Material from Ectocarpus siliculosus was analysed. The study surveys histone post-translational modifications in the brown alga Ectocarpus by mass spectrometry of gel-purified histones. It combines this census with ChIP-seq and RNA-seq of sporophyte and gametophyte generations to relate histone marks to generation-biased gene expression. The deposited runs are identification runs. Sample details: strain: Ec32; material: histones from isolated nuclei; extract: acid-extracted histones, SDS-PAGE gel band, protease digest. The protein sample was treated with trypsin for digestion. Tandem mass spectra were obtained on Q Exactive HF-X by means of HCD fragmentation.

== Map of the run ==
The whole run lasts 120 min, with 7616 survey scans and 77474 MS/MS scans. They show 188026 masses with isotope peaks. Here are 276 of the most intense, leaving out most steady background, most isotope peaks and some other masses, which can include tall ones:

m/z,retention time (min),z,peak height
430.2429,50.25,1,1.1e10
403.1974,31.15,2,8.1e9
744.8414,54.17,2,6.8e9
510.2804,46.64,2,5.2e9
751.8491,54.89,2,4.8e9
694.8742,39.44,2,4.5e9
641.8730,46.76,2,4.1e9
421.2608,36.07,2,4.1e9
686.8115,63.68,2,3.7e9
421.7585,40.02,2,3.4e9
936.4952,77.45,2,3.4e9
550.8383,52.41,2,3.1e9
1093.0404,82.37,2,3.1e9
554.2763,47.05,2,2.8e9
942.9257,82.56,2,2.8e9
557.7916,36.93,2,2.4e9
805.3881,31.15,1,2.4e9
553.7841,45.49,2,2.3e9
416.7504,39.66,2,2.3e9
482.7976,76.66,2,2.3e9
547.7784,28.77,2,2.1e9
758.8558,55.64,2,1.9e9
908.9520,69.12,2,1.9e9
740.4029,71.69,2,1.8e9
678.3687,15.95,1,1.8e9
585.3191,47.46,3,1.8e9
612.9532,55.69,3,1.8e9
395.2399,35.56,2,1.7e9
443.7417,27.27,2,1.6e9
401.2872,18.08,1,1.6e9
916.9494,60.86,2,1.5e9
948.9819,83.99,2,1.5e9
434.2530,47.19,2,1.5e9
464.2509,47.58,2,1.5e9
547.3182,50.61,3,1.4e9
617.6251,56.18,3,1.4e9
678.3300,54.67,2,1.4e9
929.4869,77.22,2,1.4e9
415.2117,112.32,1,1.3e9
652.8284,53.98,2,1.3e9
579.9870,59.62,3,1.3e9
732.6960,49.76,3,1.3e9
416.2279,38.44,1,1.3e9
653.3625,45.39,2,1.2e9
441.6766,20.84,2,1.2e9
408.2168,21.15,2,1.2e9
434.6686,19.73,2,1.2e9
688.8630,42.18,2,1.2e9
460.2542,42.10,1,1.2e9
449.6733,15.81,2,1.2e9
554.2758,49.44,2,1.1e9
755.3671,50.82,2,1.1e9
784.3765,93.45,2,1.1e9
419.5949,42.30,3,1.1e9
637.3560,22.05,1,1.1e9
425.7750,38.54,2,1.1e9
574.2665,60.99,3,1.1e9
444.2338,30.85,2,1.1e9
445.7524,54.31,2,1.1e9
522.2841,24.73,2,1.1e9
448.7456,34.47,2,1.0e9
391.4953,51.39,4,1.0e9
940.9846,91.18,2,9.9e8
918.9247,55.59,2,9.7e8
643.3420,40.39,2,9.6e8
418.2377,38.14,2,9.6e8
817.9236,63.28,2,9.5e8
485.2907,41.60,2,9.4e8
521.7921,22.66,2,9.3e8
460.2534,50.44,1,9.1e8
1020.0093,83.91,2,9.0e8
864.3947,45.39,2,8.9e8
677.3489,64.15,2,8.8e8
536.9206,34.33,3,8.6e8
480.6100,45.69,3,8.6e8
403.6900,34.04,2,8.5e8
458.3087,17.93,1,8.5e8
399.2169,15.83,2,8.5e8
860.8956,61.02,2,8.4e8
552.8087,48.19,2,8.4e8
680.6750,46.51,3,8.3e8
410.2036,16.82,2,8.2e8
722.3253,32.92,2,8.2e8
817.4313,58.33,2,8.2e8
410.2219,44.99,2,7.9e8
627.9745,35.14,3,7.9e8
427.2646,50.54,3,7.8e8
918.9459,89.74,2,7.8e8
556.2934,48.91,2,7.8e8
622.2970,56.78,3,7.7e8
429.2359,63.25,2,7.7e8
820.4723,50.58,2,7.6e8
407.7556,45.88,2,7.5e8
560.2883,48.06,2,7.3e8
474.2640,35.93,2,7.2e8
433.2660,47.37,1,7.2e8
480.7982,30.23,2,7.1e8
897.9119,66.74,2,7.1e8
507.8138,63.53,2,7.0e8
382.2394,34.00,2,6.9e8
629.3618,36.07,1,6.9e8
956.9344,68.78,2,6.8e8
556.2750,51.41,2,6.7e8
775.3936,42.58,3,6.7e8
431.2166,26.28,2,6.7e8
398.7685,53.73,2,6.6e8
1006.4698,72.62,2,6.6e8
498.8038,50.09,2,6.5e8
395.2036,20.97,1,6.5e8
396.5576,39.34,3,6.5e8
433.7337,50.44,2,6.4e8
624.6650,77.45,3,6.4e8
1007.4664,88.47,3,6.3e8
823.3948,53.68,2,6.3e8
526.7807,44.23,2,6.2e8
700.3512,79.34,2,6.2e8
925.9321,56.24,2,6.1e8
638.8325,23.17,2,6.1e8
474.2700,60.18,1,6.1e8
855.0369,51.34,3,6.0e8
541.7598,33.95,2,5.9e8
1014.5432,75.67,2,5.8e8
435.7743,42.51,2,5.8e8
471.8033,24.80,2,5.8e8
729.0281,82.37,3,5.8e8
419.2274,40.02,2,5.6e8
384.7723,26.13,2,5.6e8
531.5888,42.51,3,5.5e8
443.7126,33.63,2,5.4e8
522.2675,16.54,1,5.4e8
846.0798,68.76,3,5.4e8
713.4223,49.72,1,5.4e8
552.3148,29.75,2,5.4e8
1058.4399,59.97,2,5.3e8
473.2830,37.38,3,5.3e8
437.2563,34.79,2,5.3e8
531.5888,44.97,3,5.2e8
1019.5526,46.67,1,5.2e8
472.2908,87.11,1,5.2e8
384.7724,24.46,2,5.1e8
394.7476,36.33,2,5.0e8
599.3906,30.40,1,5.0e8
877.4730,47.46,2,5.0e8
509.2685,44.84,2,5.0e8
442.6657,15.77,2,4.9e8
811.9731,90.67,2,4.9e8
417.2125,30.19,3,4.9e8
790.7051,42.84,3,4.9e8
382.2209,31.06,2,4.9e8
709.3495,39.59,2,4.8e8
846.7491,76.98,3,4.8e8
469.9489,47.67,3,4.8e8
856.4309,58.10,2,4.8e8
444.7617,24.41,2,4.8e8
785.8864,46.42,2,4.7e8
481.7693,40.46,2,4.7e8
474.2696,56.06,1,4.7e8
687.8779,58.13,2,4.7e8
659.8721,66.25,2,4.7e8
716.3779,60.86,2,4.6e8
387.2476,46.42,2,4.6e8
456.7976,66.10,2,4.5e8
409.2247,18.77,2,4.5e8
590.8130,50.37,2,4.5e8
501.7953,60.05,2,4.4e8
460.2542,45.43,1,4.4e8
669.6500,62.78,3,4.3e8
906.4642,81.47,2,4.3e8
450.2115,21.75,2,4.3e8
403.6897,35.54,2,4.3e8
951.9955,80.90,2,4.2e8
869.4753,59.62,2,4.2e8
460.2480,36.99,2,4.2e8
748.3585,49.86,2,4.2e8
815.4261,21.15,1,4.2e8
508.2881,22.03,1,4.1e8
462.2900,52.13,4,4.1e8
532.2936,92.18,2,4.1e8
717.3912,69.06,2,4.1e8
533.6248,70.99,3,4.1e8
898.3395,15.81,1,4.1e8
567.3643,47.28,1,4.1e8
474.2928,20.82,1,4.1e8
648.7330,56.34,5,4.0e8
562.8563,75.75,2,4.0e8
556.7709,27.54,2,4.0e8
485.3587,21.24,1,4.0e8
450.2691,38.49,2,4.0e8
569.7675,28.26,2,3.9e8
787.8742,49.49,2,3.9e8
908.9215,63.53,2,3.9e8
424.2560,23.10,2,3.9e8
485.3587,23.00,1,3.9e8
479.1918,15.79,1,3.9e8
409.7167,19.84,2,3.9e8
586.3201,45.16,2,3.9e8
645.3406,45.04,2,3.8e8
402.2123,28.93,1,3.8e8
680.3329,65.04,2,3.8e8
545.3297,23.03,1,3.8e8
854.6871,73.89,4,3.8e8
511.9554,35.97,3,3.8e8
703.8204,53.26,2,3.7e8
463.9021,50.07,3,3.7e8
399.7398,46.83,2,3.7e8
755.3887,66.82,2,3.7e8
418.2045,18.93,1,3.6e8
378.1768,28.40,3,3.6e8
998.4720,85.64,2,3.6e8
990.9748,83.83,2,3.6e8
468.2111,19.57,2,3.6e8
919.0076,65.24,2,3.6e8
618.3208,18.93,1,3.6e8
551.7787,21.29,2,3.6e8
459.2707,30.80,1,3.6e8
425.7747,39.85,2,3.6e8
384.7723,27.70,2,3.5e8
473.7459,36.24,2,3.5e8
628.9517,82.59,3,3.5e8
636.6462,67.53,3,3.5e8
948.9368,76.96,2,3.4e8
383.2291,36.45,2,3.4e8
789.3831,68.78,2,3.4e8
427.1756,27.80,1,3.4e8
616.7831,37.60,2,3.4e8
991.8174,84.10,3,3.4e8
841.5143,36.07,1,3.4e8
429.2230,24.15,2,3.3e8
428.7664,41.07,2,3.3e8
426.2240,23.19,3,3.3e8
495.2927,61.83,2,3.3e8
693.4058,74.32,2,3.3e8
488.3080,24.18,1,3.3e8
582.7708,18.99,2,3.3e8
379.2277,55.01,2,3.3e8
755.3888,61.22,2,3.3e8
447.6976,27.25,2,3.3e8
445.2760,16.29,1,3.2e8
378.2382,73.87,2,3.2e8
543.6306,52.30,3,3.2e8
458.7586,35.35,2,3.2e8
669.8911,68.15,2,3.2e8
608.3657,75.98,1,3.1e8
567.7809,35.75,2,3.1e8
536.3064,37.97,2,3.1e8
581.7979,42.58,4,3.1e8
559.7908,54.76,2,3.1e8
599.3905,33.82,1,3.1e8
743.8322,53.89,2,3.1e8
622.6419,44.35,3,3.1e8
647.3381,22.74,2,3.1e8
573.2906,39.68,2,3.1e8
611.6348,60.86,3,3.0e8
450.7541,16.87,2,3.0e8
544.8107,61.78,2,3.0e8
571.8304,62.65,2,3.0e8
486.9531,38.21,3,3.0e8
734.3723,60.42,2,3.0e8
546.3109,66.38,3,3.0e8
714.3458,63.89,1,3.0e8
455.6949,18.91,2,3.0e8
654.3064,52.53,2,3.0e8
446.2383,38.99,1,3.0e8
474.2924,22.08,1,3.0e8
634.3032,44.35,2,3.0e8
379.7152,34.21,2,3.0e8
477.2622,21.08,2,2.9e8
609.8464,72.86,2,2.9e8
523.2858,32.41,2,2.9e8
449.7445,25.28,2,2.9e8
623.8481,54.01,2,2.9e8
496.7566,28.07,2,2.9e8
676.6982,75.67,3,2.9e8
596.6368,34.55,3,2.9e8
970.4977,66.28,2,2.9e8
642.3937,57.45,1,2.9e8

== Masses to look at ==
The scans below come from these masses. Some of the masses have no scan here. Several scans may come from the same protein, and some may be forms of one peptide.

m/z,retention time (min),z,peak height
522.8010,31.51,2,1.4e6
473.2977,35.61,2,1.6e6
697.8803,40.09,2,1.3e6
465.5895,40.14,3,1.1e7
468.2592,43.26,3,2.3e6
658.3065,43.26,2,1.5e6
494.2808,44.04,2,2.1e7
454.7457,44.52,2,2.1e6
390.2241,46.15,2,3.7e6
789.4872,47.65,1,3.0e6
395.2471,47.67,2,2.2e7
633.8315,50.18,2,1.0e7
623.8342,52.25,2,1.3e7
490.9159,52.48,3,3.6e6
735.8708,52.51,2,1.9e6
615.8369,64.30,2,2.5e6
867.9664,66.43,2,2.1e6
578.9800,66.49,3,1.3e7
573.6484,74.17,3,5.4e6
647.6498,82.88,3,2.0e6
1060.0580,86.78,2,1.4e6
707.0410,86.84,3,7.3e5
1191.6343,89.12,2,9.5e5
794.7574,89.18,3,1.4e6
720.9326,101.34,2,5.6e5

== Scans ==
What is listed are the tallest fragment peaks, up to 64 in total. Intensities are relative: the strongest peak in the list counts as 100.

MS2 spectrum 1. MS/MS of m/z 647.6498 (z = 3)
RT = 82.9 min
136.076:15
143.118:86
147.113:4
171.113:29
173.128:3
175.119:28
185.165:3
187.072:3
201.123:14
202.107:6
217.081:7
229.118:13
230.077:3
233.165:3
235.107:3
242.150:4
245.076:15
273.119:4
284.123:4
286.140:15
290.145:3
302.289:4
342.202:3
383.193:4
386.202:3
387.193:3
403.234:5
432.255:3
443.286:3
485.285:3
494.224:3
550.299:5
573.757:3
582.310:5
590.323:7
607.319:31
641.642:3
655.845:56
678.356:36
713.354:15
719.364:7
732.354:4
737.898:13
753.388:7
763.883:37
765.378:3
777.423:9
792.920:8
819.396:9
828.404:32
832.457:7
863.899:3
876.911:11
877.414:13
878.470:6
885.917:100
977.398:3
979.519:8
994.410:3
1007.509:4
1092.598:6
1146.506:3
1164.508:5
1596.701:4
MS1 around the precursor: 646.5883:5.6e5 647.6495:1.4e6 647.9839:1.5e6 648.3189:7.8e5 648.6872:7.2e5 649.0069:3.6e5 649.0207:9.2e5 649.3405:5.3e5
Interpretation: GLDETDFRETVAGFLDR
Confidence: secure
Other contenders: nothing close
Interpreted peaks: 885.917 y15 2+, 143.118 a2, 655.845 y11 2+, 763.883 y13 2+, 678.356 y6, 828.404 y14 2+, 607.319 y5, 171.113 b2, 175.119 y1, 286.140 b3, 713.354 y12 2+, 245.076 internal DE, 201.123 internal TV, 229.118 internal LD, 877.414 y15-H2O 2+ M+1, 876.911 y15-H2O 2+, 819.396 y14-H2O 2+, 777.423 y7, 217.081 internal TD, 878.470 y8, 582.310 y10 2+, 550.299 y4, 1164.508 b10, 1007.509 y9, 273.119 y2-NH3, 386.202 y3-NH3, 290.145 y2, 641.642 precursor-H2O 3+, 173.128 internal TV-CO, 1146.506 b10-H2O, 573.757 b10-H2O 2+

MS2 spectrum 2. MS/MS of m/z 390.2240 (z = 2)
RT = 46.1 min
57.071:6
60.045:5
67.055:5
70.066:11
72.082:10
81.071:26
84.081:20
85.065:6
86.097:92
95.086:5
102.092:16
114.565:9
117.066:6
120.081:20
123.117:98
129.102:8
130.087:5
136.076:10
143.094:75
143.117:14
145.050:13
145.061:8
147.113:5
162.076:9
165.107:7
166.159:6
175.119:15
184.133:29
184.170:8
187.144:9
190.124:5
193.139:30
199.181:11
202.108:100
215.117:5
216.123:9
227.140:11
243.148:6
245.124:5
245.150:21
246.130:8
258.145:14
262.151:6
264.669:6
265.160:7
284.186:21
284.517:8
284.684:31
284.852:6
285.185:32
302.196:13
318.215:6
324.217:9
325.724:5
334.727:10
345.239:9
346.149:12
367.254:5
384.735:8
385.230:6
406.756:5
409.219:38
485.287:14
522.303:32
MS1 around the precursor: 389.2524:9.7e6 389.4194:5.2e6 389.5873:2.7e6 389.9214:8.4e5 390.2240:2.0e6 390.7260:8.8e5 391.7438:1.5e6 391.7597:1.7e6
Interpretation: SGLIFSR
Confidence: probable
Other contenders: nothing close
Interpreted peaks: 86.097 immonium L/I, 409.219 y3, 522.303 y4, 120.081 immonium F, 175.119 y1, 258.145 b3, 145.061 b2, 262.151 y2, 117.066 a2, 60.045 a1, 245.124 y2-NH3

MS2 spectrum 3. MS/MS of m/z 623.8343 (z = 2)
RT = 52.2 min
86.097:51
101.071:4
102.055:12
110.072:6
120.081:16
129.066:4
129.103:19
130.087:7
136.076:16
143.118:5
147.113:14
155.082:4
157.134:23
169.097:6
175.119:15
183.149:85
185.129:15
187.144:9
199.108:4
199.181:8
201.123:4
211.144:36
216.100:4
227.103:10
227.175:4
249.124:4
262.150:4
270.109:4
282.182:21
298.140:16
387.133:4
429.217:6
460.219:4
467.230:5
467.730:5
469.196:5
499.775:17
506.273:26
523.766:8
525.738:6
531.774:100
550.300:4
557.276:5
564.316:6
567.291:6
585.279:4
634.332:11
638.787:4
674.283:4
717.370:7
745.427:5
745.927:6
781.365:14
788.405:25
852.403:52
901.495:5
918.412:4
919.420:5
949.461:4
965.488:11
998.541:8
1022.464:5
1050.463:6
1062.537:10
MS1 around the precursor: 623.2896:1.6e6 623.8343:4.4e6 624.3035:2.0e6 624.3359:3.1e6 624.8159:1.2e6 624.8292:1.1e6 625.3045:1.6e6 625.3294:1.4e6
Interpretation: LAPIAM(ox)QPFSR
Confidence: secure
Other contenders: nothing close
Interpreted peaks: 531.774 y9 2+, 183.149 internal PI-CO, 852.403 y7, 86.097 immonium L/I, 211.144 internal PI, 506.273 y4, 788.405 y7-CH4SO, 157.134 a2, 282.182 b3, 499.775 y9-CH4SO 2+, 120.081 immonium F, 175.119 y1, 185.129 b2, 781.365 y6, 965.488 y8, 634.332 y5, 1062.537 y9, 998.541 y9-CH4SO, 717.370 y6-CH4SO, 567.291 y10 2+, 429.217 internal PIAM(ox), 169.097 internal AP, 901.495 y8-CH4SO, 557.276 internal PIAM(ox)Q, 460.219 internal IAM(ox)Q, 101.071 immonium Q, 262.150 y2

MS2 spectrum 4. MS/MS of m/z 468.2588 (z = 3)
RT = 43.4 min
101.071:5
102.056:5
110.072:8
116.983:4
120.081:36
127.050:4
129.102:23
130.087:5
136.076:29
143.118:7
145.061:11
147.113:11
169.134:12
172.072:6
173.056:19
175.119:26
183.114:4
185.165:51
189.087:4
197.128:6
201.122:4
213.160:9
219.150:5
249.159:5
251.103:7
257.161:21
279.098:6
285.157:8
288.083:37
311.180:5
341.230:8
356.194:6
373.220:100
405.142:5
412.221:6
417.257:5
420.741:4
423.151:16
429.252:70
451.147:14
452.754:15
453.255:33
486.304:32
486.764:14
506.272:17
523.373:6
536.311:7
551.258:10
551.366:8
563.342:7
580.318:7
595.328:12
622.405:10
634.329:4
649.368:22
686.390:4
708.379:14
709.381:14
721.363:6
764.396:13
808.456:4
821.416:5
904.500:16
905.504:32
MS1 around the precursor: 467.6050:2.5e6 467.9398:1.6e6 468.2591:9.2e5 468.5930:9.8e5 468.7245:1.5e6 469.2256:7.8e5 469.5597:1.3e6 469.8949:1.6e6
Against scan 3, this peptide measures about 156.10 Da heavier. Shared peaks include that scan's y1, y4 and y5. Shifted by that mass: that scan's b2 to 341.230 (b3 here).
Interpretation: RLAPIAM(ox)QPFSR
Confidence: favoured
Other contenders: nothing close
Interpreted peaks: 120.081 immonium F, 175.119 y1, 506.272 y4, 622.405 b6, 341.230 b3, 551.366 b5, 523.373 a5, 101.071 immonium Q, 634.329 y5
Another precursor seems to contribute: VIGGGLPVGAYGGRK [z=3] - 147.113 y1, 213.160 b2, 417.257 y4, 580.318 y5, 708.379 y7, 904.500 y9

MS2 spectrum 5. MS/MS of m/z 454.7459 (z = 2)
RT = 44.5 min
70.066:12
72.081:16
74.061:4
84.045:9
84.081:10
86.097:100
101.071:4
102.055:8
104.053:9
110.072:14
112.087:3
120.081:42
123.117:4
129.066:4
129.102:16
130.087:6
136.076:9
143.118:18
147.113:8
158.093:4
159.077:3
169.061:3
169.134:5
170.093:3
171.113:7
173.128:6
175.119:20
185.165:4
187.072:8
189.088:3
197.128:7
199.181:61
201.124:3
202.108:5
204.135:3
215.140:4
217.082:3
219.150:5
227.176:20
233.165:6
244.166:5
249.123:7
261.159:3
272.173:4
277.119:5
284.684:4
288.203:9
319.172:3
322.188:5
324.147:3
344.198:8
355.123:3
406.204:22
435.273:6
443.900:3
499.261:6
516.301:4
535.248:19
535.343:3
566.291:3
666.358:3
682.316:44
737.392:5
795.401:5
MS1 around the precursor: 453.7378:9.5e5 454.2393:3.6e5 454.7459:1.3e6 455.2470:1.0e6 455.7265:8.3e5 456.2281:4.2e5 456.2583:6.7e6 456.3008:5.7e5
Interpretation: LLFESSGR
Confidence: secure
Other contenders: nothing close
Interpreted peaks: 86.097 immonium L/I, 199.181 a2, 682.316 y6, 120.081 immonium F, 406.204 y4, 227.176 b2, 175.119 y1, 535.248 y5, 84.045 immonium E-H2O, 102.055 immonium E, 249.123 internal FE-CO, 233.165 internal LF-CO, 277.119 internal FE, 795.401 y7, 158.093 y1-NH3, 112.087 immonium R-NH3, 319.172 y3, 261.159 internal LF, 189.088 internal ES-CO, 217.082 internal ES

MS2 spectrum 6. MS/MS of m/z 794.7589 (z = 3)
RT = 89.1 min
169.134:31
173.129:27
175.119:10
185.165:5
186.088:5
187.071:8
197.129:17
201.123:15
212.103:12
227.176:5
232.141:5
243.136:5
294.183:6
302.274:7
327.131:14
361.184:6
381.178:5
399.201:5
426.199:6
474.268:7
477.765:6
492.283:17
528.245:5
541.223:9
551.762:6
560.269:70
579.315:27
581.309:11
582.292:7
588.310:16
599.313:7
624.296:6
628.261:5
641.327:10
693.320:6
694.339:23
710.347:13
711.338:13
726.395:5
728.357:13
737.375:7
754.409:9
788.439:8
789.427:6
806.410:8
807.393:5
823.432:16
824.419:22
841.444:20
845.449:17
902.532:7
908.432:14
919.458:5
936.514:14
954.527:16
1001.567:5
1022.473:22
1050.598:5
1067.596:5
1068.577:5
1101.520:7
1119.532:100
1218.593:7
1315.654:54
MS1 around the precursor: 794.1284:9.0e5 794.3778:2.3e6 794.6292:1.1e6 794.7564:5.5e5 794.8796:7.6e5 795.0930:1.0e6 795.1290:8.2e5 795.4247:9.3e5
Interpretation: SIANNVEIIIPVPNDVDSPTFK
Confidence: secure
Other contenders: nothing close
Interpreted peaks: 1119.532 y10, 560.269 y10 2+, 1315.654 y12, 169.134 internal PV-CO, 173.129 a2, 579.315 y5, 694.339 y6, 1022.473 y9, 824.419 b8-NH3, 841.444 b8, 197.129 internal PV, 492.283 y4, 823.432 b8-H2O, 954.527 b9, 201.123 b2, 327.131 internal PND, 936.514 b9-H2O, 908.432 y8, 710.347 b7-H2O, 728.357 b7, 711.338 b7-NH3, 212.103 internal PN, 581.309 b6-H2O, 541.223 internal PNDVD, 474.268 y4-H2O, 599.313 b6, 1101.520 y10-H2O, 582.292 b6-NH3, 1218.593 y11, 426.199 internal VPND, 294.183 y2, 551.762 y10-NH3 2+, 399.201 internal ANNV, 1067.596 b10, 186.088 internal AN, 628.261 internal PNDVDS, 227.176 internal II, 243.136 internal EI, 1050.598 b10-NH3

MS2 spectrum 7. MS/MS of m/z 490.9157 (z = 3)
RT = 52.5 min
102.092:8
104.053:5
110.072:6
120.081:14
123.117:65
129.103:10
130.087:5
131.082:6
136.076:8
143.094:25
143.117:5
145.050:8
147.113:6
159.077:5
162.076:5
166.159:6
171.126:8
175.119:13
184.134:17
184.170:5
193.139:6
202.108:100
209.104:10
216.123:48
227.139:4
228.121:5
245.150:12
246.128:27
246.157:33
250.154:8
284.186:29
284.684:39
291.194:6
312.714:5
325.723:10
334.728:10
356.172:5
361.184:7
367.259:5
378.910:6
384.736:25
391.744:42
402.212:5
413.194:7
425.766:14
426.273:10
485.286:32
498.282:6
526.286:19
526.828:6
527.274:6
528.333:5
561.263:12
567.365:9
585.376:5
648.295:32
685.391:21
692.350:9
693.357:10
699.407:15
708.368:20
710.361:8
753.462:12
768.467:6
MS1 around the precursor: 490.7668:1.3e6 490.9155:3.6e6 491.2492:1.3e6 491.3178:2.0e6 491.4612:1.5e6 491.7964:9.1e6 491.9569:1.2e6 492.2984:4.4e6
Interpretation: AHFGLPSISAEDAR
Confidence: secure
Other contenders: nothing close
Interpreted peaks: 246.157 y2, 648.295 y6, 120.081 immonium F, 175.119 y1, 561.263 y5, 209.104 b2, 692.350 b7-H2O, 710.361 b7, 361.184 y3, 413.194 b4, 110.072 immonium H, 356.172 b3

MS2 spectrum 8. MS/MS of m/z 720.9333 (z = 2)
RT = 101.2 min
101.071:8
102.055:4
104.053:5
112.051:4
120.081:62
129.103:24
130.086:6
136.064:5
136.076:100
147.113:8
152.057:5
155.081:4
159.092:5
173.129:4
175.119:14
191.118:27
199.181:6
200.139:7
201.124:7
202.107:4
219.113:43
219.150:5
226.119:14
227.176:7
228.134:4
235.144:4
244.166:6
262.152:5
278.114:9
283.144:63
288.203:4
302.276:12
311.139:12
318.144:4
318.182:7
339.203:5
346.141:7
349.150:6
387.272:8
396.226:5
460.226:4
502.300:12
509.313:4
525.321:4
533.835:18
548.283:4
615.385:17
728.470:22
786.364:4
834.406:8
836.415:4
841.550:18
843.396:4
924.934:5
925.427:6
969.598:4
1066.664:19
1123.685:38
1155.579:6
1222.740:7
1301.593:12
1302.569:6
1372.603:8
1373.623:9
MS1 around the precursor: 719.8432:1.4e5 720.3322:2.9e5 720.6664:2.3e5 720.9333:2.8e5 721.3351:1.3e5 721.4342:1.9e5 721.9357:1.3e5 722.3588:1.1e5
Interpretation: AFVGPQLLLDVLR
Confidence: secure
Other contenders: nothing close
Interpreted peaks: 120.081 immonium F, 219.113 b2, 1123.685 y10, 191.118 a2, 728.470 y6, 1066.664 y9, 533.835 y9 2+, 841.550 y7, 615.385 y5, 175.119 y1, 226.119 internal PQ, 502.300 y4, 101.071 immonium Q, 387.272 y3, 318.182 b3, 227.176 internal LL, 199.181 internal LL-CO, 339.203 internal PQL, 396.226 internal GPQL, 155.081 internal GP, 525.321 y9-NH3 2+, 288.203 y2

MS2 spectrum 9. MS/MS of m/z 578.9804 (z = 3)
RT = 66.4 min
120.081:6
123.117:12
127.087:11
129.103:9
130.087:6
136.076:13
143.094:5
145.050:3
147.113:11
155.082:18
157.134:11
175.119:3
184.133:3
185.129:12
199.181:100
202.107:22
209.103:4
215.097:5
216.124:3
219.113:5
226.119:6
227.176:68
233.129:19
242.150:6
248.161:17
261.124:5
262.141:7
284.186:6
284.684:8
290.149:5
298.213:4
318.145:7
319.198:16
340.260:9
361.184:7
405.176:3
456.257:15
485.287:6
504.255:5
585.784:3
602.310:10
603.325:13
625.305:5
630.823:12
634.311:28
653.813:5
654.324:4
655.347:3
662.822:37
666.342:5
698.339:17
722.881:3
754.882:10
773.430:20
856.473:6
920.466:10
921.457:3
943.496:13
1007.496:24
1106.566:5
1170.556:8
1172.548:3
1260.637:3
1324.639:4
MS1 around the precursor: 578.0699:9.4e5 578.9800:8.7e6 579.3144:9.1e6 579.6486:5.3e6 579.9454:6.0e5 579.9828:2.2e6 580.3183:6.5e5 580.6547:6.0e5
Interpretation: LLLAGPYSM(ox)GLFHATK
Confidence: secure
Other contenders: nothing close
Interpreted peaks: 199.181 a2, 227.176 b2, 662.822 y12 2+, 634.311 y11 2+, 1007.496 y9, 773.430 y7, 233.129 internal PY-CO, 155.082 internal GP, 698.339 y13 2+, 248.161 y2, 319.198 y3, 456.257 y4, 943.496 y9-CH4SO, 136.076 immonium Y, 603.325 y5, 630.823 y12-CH4SO 2+, 185.129 internal LA, 157.134 internal LA-CO, 127.087 internal GP-CO, 147.113 y1, 920.466 y8, 754.882 y14 2+, 602.310 y11-CH4SO 2+, 129.103 y1-H2O, 340.260 b3, 1170.556 y10, 318.145 internal GPY, 120.081 immonium F, 856.473 y8-CH4SO, 242.150 internal LAG, 130.087 y1-NH3, 226.119 internal AGP, 1106.566 y10-CH4SO, 504.255 y9 2+, 653.813 y12-H2O 2+, 666.342 y13-CH4SO 2+, 261.124 internal PY, 625.305 y11-H2O 2+, 1324.639 y12, 298.213 internal LLA, 209.103 internal HA, 405.176 internal GPYS, 585.784 y10 2+, 722.881 y14-CH4SO 2+, 1260.637 y12-CH4SO

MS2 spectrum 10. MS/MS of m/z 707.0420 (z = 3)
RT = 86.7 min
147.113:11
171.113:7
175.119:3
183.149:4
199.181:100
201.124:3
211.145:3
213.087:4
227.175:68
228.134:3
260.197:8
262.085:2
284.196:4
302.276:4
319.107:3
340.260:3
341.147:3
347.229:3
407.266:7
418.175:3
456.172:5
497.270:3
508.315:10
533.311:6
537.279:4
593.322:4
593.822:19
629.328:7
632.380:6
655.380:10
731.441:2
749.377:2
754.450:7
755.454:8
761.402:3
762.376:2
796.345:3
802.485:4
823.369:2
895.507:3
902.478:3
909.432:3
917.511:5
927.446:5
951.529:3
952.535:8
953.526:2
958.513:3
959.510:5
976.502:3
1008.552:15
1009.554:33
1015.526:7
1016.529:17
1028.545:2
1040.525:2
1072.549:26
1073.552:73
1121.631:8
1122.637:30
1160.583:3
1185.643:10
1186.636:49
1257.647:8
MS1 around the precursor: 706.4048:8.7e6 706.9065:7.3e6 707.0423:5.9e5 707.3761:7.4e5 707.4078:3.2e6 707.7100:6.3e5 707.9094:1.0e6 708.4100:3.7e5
Interpretation: ASIGSVAYLPDQDAVVWSIK
Confidence: probable
Other contenders: nothing close
Interpreted peaks: 147.113 y1, 260.197 y2, 1257.647 y11, 629.328 y11 2+, 1015.526 y19-H2O 2+, 632.380 y5, 533.311 y4, 959.510 b10, 917.511 y8, 802.485 y7, 347.229 y3, 1160.583 y10, 497.270 b6-H2O, 749.377 b8, 731.441 y6, 1028.545 y9-NH3
Another precursor seems to contribute: LIIGGGM(ox)VFTFLK [z=2] - 227.175 b2, 340.260 b3, 407.266 y3, 508.315 y4, 655.380 y5, 754.450 y6, 1072.549 y10

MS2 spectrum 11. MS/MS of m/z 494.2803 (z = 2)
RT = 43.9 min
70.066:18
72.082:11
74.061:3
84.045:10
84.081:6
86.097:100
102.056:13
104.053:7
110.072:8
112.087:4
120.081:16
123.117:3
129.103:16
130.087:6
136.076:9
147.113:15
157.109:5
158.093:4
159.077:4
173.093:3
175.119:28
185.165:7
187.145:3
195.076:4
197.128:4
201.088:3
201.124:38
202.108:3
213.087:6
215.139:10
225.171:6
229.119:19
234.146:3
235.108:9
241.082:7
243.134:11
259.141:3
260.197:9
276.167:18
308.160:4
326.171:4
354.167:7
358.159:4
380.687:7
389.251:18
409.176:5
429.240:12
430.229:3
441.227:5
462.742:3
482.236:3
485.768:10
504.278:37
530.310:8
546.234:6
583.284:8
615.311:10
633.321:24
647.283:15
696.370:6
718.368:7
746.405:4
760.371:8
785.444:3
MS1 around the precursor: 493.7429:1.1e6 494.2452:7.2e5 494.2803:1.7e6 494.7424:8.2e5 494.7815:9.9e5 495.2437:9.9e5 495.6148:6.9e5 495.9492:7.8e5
Interpretation: RLPYPWR
Confidence: uncertain
Other contenders: nothing close
Interpreted peaks: 86.097 immonium L/I, 175.119 y1, 70.066 immonium P, 485.768 precursor-NH3 2+, 136.076 immonium Y, 530.310 b4, 718.368 y5, 157.109 y1-H2O, 441.227 y3-NH3, 158.093 y1-NH3, 112.087 immonium R-NH3

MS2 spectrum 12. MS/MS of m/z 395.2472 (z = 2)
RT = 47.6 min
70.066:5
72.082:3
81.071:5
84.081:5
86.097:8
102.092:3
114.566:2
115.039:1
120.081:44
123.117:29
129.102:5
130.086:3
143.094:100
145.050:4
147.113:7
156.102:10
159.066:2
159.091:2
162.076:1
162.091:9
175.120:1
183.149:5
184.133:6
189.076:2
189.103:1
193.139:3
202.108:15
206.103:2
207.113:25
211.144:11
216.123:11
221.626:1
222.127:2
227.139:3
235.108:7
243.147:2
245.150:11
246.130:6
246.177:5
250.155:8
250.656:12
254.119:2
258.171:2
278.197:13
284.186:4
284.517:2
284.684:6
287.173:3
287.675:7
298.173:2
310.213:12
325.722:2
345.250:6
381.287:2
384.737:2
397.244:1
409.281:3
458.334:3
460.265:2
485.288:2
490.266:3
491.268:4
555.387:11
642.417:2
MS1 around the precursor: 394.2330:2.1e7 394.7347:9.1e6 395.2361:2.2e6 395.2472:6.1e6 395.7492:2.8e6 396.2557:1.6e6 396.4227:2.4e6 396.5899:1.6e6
Interpretation: FSPLVVK
Confidence: secure
Other contenders: nothing close
Interpreted peaks: 120.081 immonium F, 207.113 a2, 278.197 y5 2+, 310.213 internal PLV, 555.387 y5, 86.097 immonium L/I, 147.113 y1, 235.108 b2, 345.250 y3, 70.066 immonium P, 84.081 immonium K-NH3, 129.102 y1-H2O, 130.086 y1-NH3, 409.281 internal PLVV, 458.334 y4, 72.082 immonium V, 642.417 y6, 397.244 internal SPLV

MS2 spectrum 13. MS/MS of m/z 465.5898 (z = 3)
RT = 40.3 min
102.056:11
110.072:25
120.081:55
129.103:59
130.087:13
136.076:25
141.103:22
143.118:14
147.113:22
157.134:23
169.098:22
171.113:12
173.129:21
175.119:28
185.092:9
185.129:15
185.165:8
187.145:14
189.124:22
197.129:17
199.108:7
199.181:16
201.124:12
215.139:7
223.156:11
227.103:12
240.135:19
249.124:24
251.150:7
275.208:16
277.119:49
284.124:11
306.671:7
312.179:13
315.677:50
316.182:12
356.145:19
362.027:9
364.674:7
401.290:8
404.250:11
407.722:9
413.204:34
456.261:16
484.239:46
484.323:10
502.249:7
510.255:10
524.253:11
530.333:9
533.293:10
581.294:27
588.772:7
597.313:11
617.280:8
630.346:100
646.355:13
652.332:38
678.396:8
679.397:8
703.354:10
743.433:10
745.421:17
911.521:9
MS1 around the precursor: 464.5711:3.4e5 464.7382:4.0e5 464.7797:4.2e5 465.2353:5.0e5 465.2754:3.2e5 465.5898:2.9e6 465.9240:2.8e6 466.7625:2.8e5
Interpretation: APSIDPALPEEKK
Confidence: secure
Other contenders: nothing close
Interpreted peaks: 630.346 y5, 129.103 y1-H2O, 315.677 y5 2+, 484.239 b5, 652.332 b7, 413.204 internal PSID, 581.294 b6, 147.113 y1, 169.098 b2, 141.103 a2, 356.145 internal PEE, 456.261 y8 2+, 275.208 y2, 130.087 y1-NH3, 284.124 internal DPA, 102.056 immonium E, 404.250 y3, 743.433 y6, 533.293 y4, 510.255 internal PSIDP, 911.521 y8, 306.671 y5-H2O 2+

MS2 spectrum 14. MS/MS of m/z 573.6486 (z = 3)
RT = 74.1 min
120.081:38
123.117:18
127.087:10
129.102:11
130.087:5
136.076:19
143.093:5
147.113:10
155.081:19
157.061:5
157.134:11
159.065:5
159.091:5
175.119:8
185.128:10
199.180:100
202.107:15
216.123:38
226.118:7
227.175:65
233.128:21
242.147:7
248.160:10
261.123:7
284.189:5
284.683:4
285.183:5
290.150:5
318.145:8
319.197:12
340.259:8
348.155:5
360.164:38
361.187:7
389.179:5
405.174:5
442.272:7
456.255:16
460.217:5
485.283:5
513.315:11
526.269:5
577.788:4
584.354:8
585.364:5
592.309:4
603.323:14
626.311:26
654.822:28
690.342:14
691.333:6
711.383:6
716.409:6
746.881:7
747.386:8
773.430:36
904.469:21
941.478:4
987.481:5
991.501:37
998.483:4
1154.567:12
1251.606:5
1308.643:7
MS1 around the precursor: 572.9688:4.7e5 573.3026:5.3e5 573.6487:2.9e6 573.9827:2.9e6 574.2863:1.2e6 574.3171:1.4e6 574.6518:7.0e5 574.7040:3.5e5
Relative to scan 9, the neutral mass is about 16.00 Da lighter. Recurring here: scan 9's b2, b3, y1, y2, y3, y4, y5 and y7. Shifted by that mass, divided by the ion's charge: that scan's y8 to 904.469, y9 to 991.501, y10 to 1154.567, y10 2+ to 577.788, y11 2+ to 626.311.
Interpretation: LLLAGPYSMGLFHATK
Confidence: secure
Other contenders: nothing close
Interpreted peaks: 199.180 a2, 227.175 b2, 120.081 immonium F, 991.501 y9, 773.430 y7, 654.822 y12 2+, 626.311 y11 2+, 904.469 y8, 233.128 internal PY-CO, 136.076 immonium Y, 155.081 internal GP, 456.255 y4, 690.342 y13 2+, 603.323 y5, 319.197 y3, 1154.567 y10, 157.134 internal LA-CO, 129.102 y1-H2O, 185.128 internal LA, 248.160 y2, 127.087 internal GP-CO, 147.113 y1, 340.259 b3, 318.145 internal GPY, 747.386 y14 2+ M+1, 261.123 internal PY, 1308.643 y12, 226.118 internal AGP, 746.881 y14 2+, 716.409 y6, 405.174 internal GPYS, 348.155 internal PYS, 389.179 internal AGPY, 1251.606 y11, 130.087 y1-NH3, 577.788 y10 2+

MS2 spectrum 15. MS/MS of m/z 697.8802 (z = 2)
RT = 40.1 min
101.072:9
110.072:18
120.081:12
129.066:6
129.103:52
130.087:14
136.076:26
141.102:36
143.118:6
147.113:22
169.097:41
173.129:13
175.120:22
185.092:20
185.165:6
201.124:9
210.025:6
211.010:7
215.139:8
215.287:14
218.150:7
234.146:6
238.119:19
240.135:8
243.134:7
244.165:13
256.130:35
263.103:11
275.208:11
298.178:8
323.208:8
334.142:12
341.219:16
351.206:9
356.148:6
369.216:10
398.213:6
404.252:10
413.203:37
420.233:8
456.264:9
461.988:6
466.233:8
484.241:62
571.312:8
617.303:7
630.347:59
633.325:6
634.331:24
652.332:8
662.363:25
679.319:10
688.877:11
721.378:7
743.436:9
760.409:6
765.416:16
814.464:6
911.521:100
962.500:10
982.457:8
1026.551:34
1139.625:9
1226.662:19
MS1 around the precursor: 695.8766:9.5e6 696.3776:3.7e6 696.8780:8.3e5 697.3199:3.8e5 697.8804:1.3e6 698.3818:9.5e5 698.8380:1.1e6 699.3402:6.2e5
Same neutral mass as scan 13, in a different charge state and at about the same time. Shared peaks include scan 13's b7, y1, y2, y3, y5, y6, y8 and y8 2+.
Interpretation: APSIDPALPEEKK
Confidence: secure
Other contenders: nothing close
Interpreted peaks: 911.521 y8, 484.241 b5, 630.347 y5, 129.103 y1-H2O, 169.097 b2, 413.203 internal PSID, 141.102 a2, 256.130 b3, 1026.551 y9, 662.363 y12 2+, 147.113 y1, 185.092 internal PS, 238.119 b3-H2O, 1226.662 y11, 341.219 a4, 765.416 b8, 130.087 y1-NH3, 173.129 internal SI-CO, 275.208 y2, 688.877 precursor-H2O 2+, 369.216 b4, 404.252 y3, 351.206 b4-H2O, 456.264 y8 2+, 743.436 y6, 201.124 internal SI, 1139.625 y10, 466.233 b5-H2O, 298.178 internal PSI, 652.332 b7, 356.148 internal PEE, 814.464 y7

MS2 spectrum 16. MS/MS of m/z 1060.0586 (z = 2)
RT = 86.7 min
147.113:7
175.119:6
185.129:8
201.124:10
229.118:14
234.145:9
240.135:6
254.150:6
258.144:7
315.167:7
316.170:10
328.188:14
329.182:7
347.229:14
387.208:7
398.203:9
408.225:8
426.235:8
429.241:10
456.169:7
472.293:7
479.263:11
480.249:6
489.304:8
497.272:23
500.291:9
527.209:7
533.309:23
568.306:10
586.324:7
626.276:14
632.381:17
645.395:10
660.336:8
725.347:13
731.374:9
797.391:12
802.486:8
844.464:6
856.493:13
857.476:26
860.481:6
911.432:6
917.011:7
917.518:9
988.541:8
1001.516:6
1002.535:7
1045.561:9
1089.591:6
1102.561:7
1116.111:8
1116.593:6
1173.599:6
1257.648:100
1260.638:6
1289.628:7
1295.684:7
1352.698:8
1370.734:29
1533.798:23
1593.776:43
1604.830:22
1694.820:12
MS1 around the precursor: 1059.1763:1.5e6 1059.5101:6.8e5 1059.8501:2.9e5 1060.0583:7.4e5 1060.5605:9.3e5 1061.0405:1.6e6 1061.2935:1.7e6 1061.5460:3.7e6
Same neutral mass as scan 10, in a different charge state and at about the same time. Recurring here: that scan's y1, y3, y4, y5, y7, y8 and y11.
Interpretation: ASIGSVAYLPDQDAVVWSIK
Confidence: secure
Other contenders: nothing close
Interpreted peaks: 1257.648 y11, 1370.734 y12, 1533.798 y13, 497.272 b6-H2O, 533.309 y4, 1604.830 y14, 632.381 y5, 347.229 y3, 626.276 internal PDQDAV, 568.306 b7-H2O, 201.124 internal SI, 731.374 b8-H2O, 1045.561 y9, 398.203 b5-H2O, 917.518 y8, 802.486 y7, 147.113 y1, 258.144 internal SIG, 586.324 b7, 329.182 b4, 315.167 internal GSVA, 527.209 internal PDQDA, 254.150 b3-H2O, 240.135 internal SIG-H2O, 844.464 b9-H2O

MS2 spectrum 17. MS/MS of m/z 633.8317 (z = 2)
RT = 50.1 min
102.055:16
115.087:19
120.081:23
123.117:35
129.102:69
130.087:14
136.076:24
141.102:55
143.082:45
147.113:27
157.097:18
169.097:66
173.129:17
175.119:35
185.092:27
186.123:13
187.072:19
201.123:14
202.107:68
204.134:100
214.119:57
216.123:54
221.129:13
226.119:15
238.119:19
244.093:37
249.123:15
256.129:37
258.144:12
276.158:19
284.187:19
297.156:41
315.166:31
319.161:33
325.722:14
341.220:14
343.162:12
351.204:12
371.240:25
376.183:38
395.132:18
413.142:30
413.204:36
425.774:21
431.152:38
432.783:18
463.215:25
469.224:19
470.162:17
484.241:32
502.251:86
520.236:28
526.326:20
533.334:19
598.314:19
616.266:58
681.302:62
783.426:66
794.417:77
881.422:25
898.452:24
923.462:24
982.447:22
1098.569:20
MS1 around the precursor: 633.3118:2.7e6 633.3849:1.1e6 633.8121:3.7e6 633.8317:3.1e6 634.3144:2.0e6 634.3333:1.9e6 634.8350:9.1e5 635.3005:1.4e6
Compared with scan 15, the neutral mass is about 128.10 Da lighter. The peaks in common include that scan's b2, b3, b5 and y1. Shifted by that mass: that scan's y3 to 276.158 (y2 here), y5 to 502.251 (y4 here), y8 to 783.426 (y7 here), y9 to 898.452 (y8 here), y11 to 1098.569 (y10 here).
Interpretation: APSIDPALPEEK
Confidence: secure
Other contenders: nothing close
Interpreted peaks: 502.251 y4, 129.102 y1-H2O, 783.426 y7, 169.097 b2, 141.102 a2, 256.129 b3, 413.204 internal PSID, 484.241 b5, 147.113 y1, 881.422 y8-NH3, 898.452 y8, 1098.569 y10, 276.158 y2, 598.314 y11 2+, 238.119 b3-H2O, 102.055 immonium E, 130.087 y1-NH3, 258.144 y2-H2O, 351.204 b4-H2O

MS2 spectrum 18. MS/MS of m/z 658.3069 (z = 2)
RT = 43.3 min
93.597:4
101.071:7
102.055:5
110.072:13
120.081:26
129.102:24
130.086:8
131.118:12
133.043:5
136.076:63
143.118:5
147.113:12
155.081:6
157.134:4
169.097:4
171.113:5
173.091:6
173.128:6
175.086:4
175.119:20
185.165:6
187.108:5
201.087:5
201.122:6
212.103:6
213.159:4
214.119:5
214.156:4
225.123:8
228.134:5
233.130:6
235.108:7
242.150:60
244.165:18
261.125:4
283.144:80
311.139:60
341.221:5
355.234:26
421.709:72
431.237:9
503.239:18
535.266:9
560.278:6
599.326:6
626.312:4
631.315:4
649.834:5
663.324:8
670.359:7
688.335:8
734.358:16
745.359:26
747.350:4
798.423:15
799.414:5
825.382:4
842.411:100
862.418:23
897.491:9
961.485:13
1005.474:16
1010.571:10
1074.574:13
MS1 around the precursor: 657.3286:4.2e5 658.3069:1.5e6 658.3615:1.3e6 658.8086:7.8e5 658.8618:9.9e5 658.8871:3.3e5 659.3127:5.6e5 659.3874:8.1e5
Interpretation: FYYPGGAEGAQR
Confidence: secure
Other contenders: nothing close
Interpreted peaks: 842.411 y9, 283.144 a2, 421.709 y9 2+, 136.076 immonium Y, 311.139 b2, 120.081 immonium F, 745.359 y8, 175.119 y1, 503.239 y10 2+, 1005.474 y10, 431.237 y4, 688.335 y7, 101.071 immonium Q, 212.103 internal PGG, 560.278 y5, 233.130 internal YP-CO, 155.081 internal PG, 173.091 internal AE-CO, 201.087 internal AE, 102.055 immonium E, 261.125 internal YP, 631.315 y6, 825.382 y9-NH3
Another precursor seems to contribute: LQLVQAQGGM(ox)VR [z=2] - 242.150 b2, 355.234 b3, 535.266 y5, 663.324 y6, 734.358 y7, 862.418 y8, 961.485 y9, 1074.574 y10

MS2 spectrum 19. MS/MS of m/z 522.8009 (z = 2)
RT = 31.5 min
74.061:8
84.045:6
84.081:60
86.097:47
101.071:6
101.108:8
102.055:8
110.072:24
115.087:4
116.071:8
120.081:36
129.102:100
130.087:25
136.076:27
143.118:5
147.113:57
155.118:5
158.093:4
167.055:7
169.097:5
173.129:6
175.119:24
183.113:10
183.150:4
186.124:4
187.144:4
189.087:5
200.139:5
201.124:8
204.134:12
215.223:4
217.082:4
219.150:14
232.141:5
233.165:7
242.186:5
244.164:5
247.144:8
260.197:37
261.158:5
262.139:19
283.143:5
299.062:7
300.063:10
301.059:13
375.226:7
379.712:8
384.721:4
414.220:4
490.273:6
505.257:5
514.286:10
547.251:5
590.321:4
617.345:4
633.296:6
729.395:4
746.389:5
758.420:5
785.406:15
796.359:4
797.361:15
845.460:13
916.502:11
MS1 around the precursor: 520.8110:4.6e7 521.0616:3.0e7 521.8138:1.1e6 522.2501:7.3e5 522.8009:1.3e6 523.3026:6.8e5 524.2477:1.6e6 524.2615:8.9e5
Interpretation: KAVELEDIK
Confidence: secure
Other contenders: nothing close
Interpreted peaks: 129.102 y1-H2O, 84.081 immonium K-NH3, 147.113 y1, 86.097 immonium L/I, 260.197 y2, 130.087 y1-NH3, 785.406 b7, 845.460 y7, 916.502 y8, 514.286 precursor-NH3 2+, 183.113 b2-NH3, 102.055 immonium E, 101.108 a1, 375.226 y3, 84.045 immonium E-H2O, 200.139 b2, 746.389 y6, 242.186 y2-H2O, 617.345 y5

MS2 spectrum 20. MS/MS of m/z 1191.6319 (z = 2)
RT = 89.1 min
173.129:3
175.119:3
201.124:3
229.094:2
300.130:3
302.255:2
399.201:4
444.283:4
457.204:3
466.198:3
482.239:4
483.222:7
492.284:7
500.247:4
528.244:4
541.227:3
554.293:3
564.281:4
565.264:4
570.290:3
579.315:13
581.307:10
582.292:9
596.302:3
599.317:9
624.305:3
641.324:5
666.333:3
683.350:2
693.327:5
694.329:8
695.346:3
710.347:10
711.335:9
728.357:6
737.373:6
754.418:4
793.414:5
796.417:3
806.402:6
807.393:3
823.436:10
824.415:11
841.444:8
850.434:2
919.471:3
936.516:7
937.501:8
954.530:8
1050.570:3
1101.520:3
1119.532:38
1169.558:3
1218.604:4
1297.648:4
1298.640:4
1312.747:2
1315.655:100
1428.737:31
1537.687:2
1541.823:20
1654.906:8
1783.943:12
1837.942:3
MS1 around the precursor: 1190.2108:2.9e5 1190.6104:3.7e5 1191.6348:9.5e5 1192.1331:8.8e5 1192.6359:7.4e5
Same neutral mass as scan 6, in a different charge state and at about the same time. Recurring here: that scan's b7, b8, b9, y4, y5, y10, y11 and y12.
Interpretation: SIANNVEIIIPVPNDVDSPTFK
Confidence: secure
Other contenders: nothing close
Interpreted peaks: 1315.655 y12, 1119.532 y10, 1428.737 y13, 1541.823 y14, 579.315 y5, 1783.943 y16, 824.415 b8-NH3, 823.436 b8-H2O, 581.307 b6-H2O, 710.347 b7-H2O, 582.292 b6-NH3, 711.335 b7-NH3, 599.317 b6, 841.444 b8, 954.530 b9, 1654.906 y15, 937.501 b9-NH3, 492.284 y4, 936.516 b9-H2O, 483.222 b5-NH3, 728.357 b7, 793.414 y7, 399.201 internal ANNV, 1298.640 y12-NH3, 500.247 b5, 1297.648 y12-H2O, 1218.604 y11, 482.239 b5-H2O, 300.130 internal ANN, 201.124 b2, 173.129 a2, 1101.520 y10-H2O, 541.227 internal PNDVD, 457.204 internal NNVE, 229.094 internal NN

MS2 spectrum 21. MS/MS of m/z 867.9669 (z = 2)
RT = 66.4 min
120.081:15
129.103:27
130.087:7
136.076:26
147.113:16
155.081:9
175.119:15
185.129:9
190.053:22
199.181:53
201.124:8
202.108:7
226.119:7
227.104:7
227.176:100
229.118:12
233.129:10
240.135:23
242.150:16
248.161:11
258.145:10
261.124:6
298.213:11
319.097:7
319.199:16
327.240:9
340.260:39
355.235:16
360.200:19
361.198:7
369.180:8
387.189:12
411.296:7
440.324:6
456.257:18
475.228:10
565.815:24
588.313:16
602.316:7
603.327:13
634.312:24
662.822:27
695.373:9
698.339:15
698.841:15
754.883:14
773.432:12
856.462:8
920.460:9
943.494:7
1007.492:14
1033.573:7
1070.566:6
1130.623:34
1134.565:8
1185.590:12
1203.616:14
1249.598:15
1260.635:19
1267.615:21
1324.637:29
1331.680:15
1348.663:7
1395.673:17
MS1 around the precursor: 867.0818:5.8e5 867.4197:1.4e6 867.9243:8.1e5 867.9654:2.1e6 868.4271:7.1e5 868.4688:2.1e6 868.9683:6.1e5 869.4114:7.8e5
The same neutral mass as scan 9, at another charge and at about the same time. The peaks in common include scan 9's y7, y8, y9, y11 2+, y12, y12 2+, y13 2+ and y14 2+.
Interpretation: LLLAGPYSM(ox)GLFHATK
Confidence: secure
Other contenders: nothing close
Interpreted peaks: 227.176 b2, 199.181 a2, 340.260 b3, 1324.637 y12, 129.103 y1-H2O, 662.822 y12 2+, 136.076 immonium Y, 634.312 y11 2+, 1267.615 y11, 1260.635 y12-CH4SO, 456.257 y4, 1395.673 y13, 319.199 y3, 147.113 y1, 242.150 internal LAG, 355.235 internal LLAG, 120.081 immonium F, 698.841 y13 2+ M+1, 1249.598 y11-H2O, 1331.680 y13-CH4SO, 698.339 y13 2+, 1007.492 y9, 754.883 y14 2+, 1203.616 y11-CH4SO, 603.327 y5, 773.432 y7, 248.161 y2, 298.213 internal LLA, 233.129 internal PY-CO, 920.460 y8, 155.081 internal GP, 185.129 internal LA, 943.494 y9-CH4SO, 411.296 b4, 130.087 y1-NH3, 226.119 internal AGP, 602.316 y11-CH4SO 2+, 261.124 internal PY

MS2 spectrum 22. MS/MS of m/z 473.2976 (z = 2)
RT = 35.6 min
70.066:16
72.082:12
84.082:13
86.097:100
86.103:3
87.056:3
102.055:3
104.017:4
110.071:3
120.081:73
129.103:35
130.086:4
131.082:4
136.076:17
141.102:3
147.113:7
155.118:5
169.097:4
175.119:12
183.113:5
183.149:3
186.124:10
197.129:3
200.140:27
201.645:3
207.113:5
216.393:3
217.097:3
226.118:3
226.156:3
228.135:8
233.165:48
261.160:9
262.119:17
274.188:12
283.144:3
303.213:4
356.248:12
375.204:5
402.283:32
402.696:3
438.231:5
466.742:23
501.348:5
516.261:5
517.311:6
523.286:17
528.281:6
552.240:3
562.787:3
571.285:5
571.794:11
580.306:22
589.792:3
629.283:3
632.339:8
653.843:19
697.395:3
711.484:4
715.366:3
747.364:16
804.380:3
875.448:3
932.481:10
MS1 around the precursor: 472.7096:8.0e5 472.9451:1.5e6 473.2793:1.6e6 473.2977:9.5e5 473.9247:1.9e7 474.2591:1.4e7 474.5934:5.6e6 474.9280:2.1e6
Compared with scan 12, the neutral mass is about 156.10 Da heavier. Moved by the same mass, divided by the ion's charge: that scan's y1 to 303.213 (y2 here), y3 to 501.348 (y4 here), y5 to 711.484 (y6 here), y5 2+ to 356.248 (y6 2+ here).
Interpretation: FSPLVVKR
Confidence: secure
Other contenders: nothing close
Interpreted peaks: 86.097 immonium L/I, 120.081 immonium F, 402.283 y3, 70.066 immonium P, 84.082 immonium K-NH3, 356.248 y6 2+, 175.119 y1, 72.082 immonium V, 207.113 a2, 501.348 y4, 303.213 y2, 711.484 y6, 217.097 b2-H2O
Another precursor seems to contribute: LFNLGKDDDVRK [z=3] - 147.113 y1, 261.160 b2, 375.204 b3, 517.311 y4, 632.339 y5, 747.364 y6, 932.481 y8

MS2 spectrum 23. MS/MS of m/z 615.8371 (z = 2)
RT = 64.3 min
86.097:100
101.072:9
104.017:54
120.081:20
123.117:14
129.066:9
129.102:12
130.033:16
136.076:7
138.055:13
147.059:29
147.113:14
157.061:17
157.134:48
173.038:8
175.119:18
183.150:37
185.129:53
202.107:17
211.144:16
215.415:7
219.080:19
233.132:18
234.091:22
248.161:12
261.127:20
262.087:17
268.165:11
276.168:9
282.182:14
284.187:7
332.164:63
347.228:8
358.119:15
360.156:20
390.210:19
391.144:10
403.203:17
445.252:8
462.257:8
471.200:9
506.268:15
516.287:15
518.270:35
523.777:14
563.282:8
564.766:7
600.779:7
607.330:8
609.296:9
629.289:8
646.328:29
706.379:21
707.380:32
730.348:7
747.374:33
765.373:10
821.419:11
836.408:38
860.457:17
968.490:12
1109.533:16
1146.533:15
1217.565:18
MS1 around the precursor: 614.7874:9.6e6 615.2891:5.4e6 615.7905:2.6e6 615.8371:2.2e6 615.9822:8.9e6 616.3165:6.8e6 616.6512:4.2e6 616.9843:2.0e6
Relative to scan 3, this peptide measures about 15.99 Da lighter. The peaks in common include that scan's b2, b3, y1 and y4. Moved by the same mass, divided by the ion's charge: scan 3's y6 to 765.373, y7 to 836.408, y9 2+ to 523.777.
Interpretation: LAPIAMQPFSR
Confidence: secure
Other contenders: nothing close
Interpreted peaks: 86.097 immonium L/I, 185.129 b2, 157.134 a2, 836.408 y7, 120.081 immonium F, 175.119 y1, 506.268 y4, 523.777 y9 2+, 282.182 b3, 765.373 y6, 101.072 immonium Q, 607.330 precursor-NH3 2+

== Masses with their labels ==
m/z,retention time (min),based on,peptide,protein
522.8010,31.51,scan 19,KAVELEDIK,APM4
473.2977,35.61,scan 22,FSPLVVKR,Uncharacterized protein (D8LTY0)
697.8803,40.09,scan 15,APSIDPALPEEKK,Uncharacterized protein (D8LTY0)
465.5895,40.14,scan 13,APSIDPALPEEKK,Uncharacterized protein (D8LTY0)
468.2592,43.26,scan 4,RLAPIAM(ox)QPFSR (uncertain),"Uncharacterized protein (D8LTY0), if the peptide is right"
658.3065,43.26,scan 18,FYYPGGAEGAQR,SHMT2
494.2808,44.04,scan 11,RLPYPWR (only a guess),"Uncharacterized protein (D8LTY0), if the peptide is right"
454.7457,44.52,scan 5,LLFESSGR,APM4
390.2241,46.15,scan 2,SGLIFSR,SHMT2
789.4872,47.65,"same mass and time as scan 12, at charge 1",FSPLVVK,Uncharacterized protein (D8LTY0)
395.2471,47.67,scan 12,FSPLVVK,Uncharacterized protein (D8LTY0)
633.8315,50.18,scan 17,APSIDPALPEEK,Uncharacterized protein (D8LTY0)
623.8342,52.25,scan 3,LAPIAM(ox)QPFSR,Uncharacterized protein (D8LTY0)
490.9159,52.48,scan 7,AHFGLPSISAEDAR,APM4
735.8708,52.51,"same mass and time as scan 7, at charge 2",AHFGLPSISAEDAR,APM4
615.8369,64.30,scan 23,LAPIAMQPFSR,Uncharacterized protein (D8LTY0)
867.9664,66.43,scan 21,LLLAGPYSM(ox)GLFHATK,Uncharacterized protein (D8LTY0)
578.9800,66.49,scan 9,LLLAGPYSM(ox)GLFHATK,Uncharacterized protein (D8LTY0)
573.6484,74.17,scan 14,LLLAGPYSMGLFHATK,Uncharacterized protein (D8LTY0)
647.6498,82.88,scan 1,GLDETDFRETVAGFLDR,SHMT2
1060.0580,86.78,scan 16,ASIGSVAYLPDQDAVVWSIK,APM4
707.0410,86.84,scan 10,ASIGSVAYLPDQDAVVWSIK,APM4
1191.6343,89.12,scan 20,SIANNVEIIIPVPNDVDSPTFK,APM4
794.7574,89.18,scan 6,SIANNVEIIIPVPNDVDSPTFK,APM4
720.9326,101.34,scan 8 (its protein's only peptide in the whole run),AFVGPQLLLDVLR,BEACH domain-containing protein (D8LFY8) (rests on one peptide)

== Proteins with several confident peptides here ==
- Scans 1, 2 and 18: 3 peptides of Serine hydroxymethyltransferase (SHMT2, D8LL78). These scans cover residues 332-338, 467-483 and 527-538 of its 538 residues.
- Scans 3, 9, 12, 13, 14, 15, 17, 21, 22 and 23: 6 peptides of Uncharacterized protein (Esi_0090_0052, D8LTY0). These scans cover residues 171-181, 190-197, 226-241 and 299-311 of its 311 residues. Scans 4 and 11 may belong here too.
- Scans 5, 6, 7, 10, 16, 19 and 20: 5 peptides of Clathrin assembly complex, medium subunit (APM4, D7FLA6). These scans cover residues 216-223, 229-237, 305-346 and 358-371 of its 424 residues.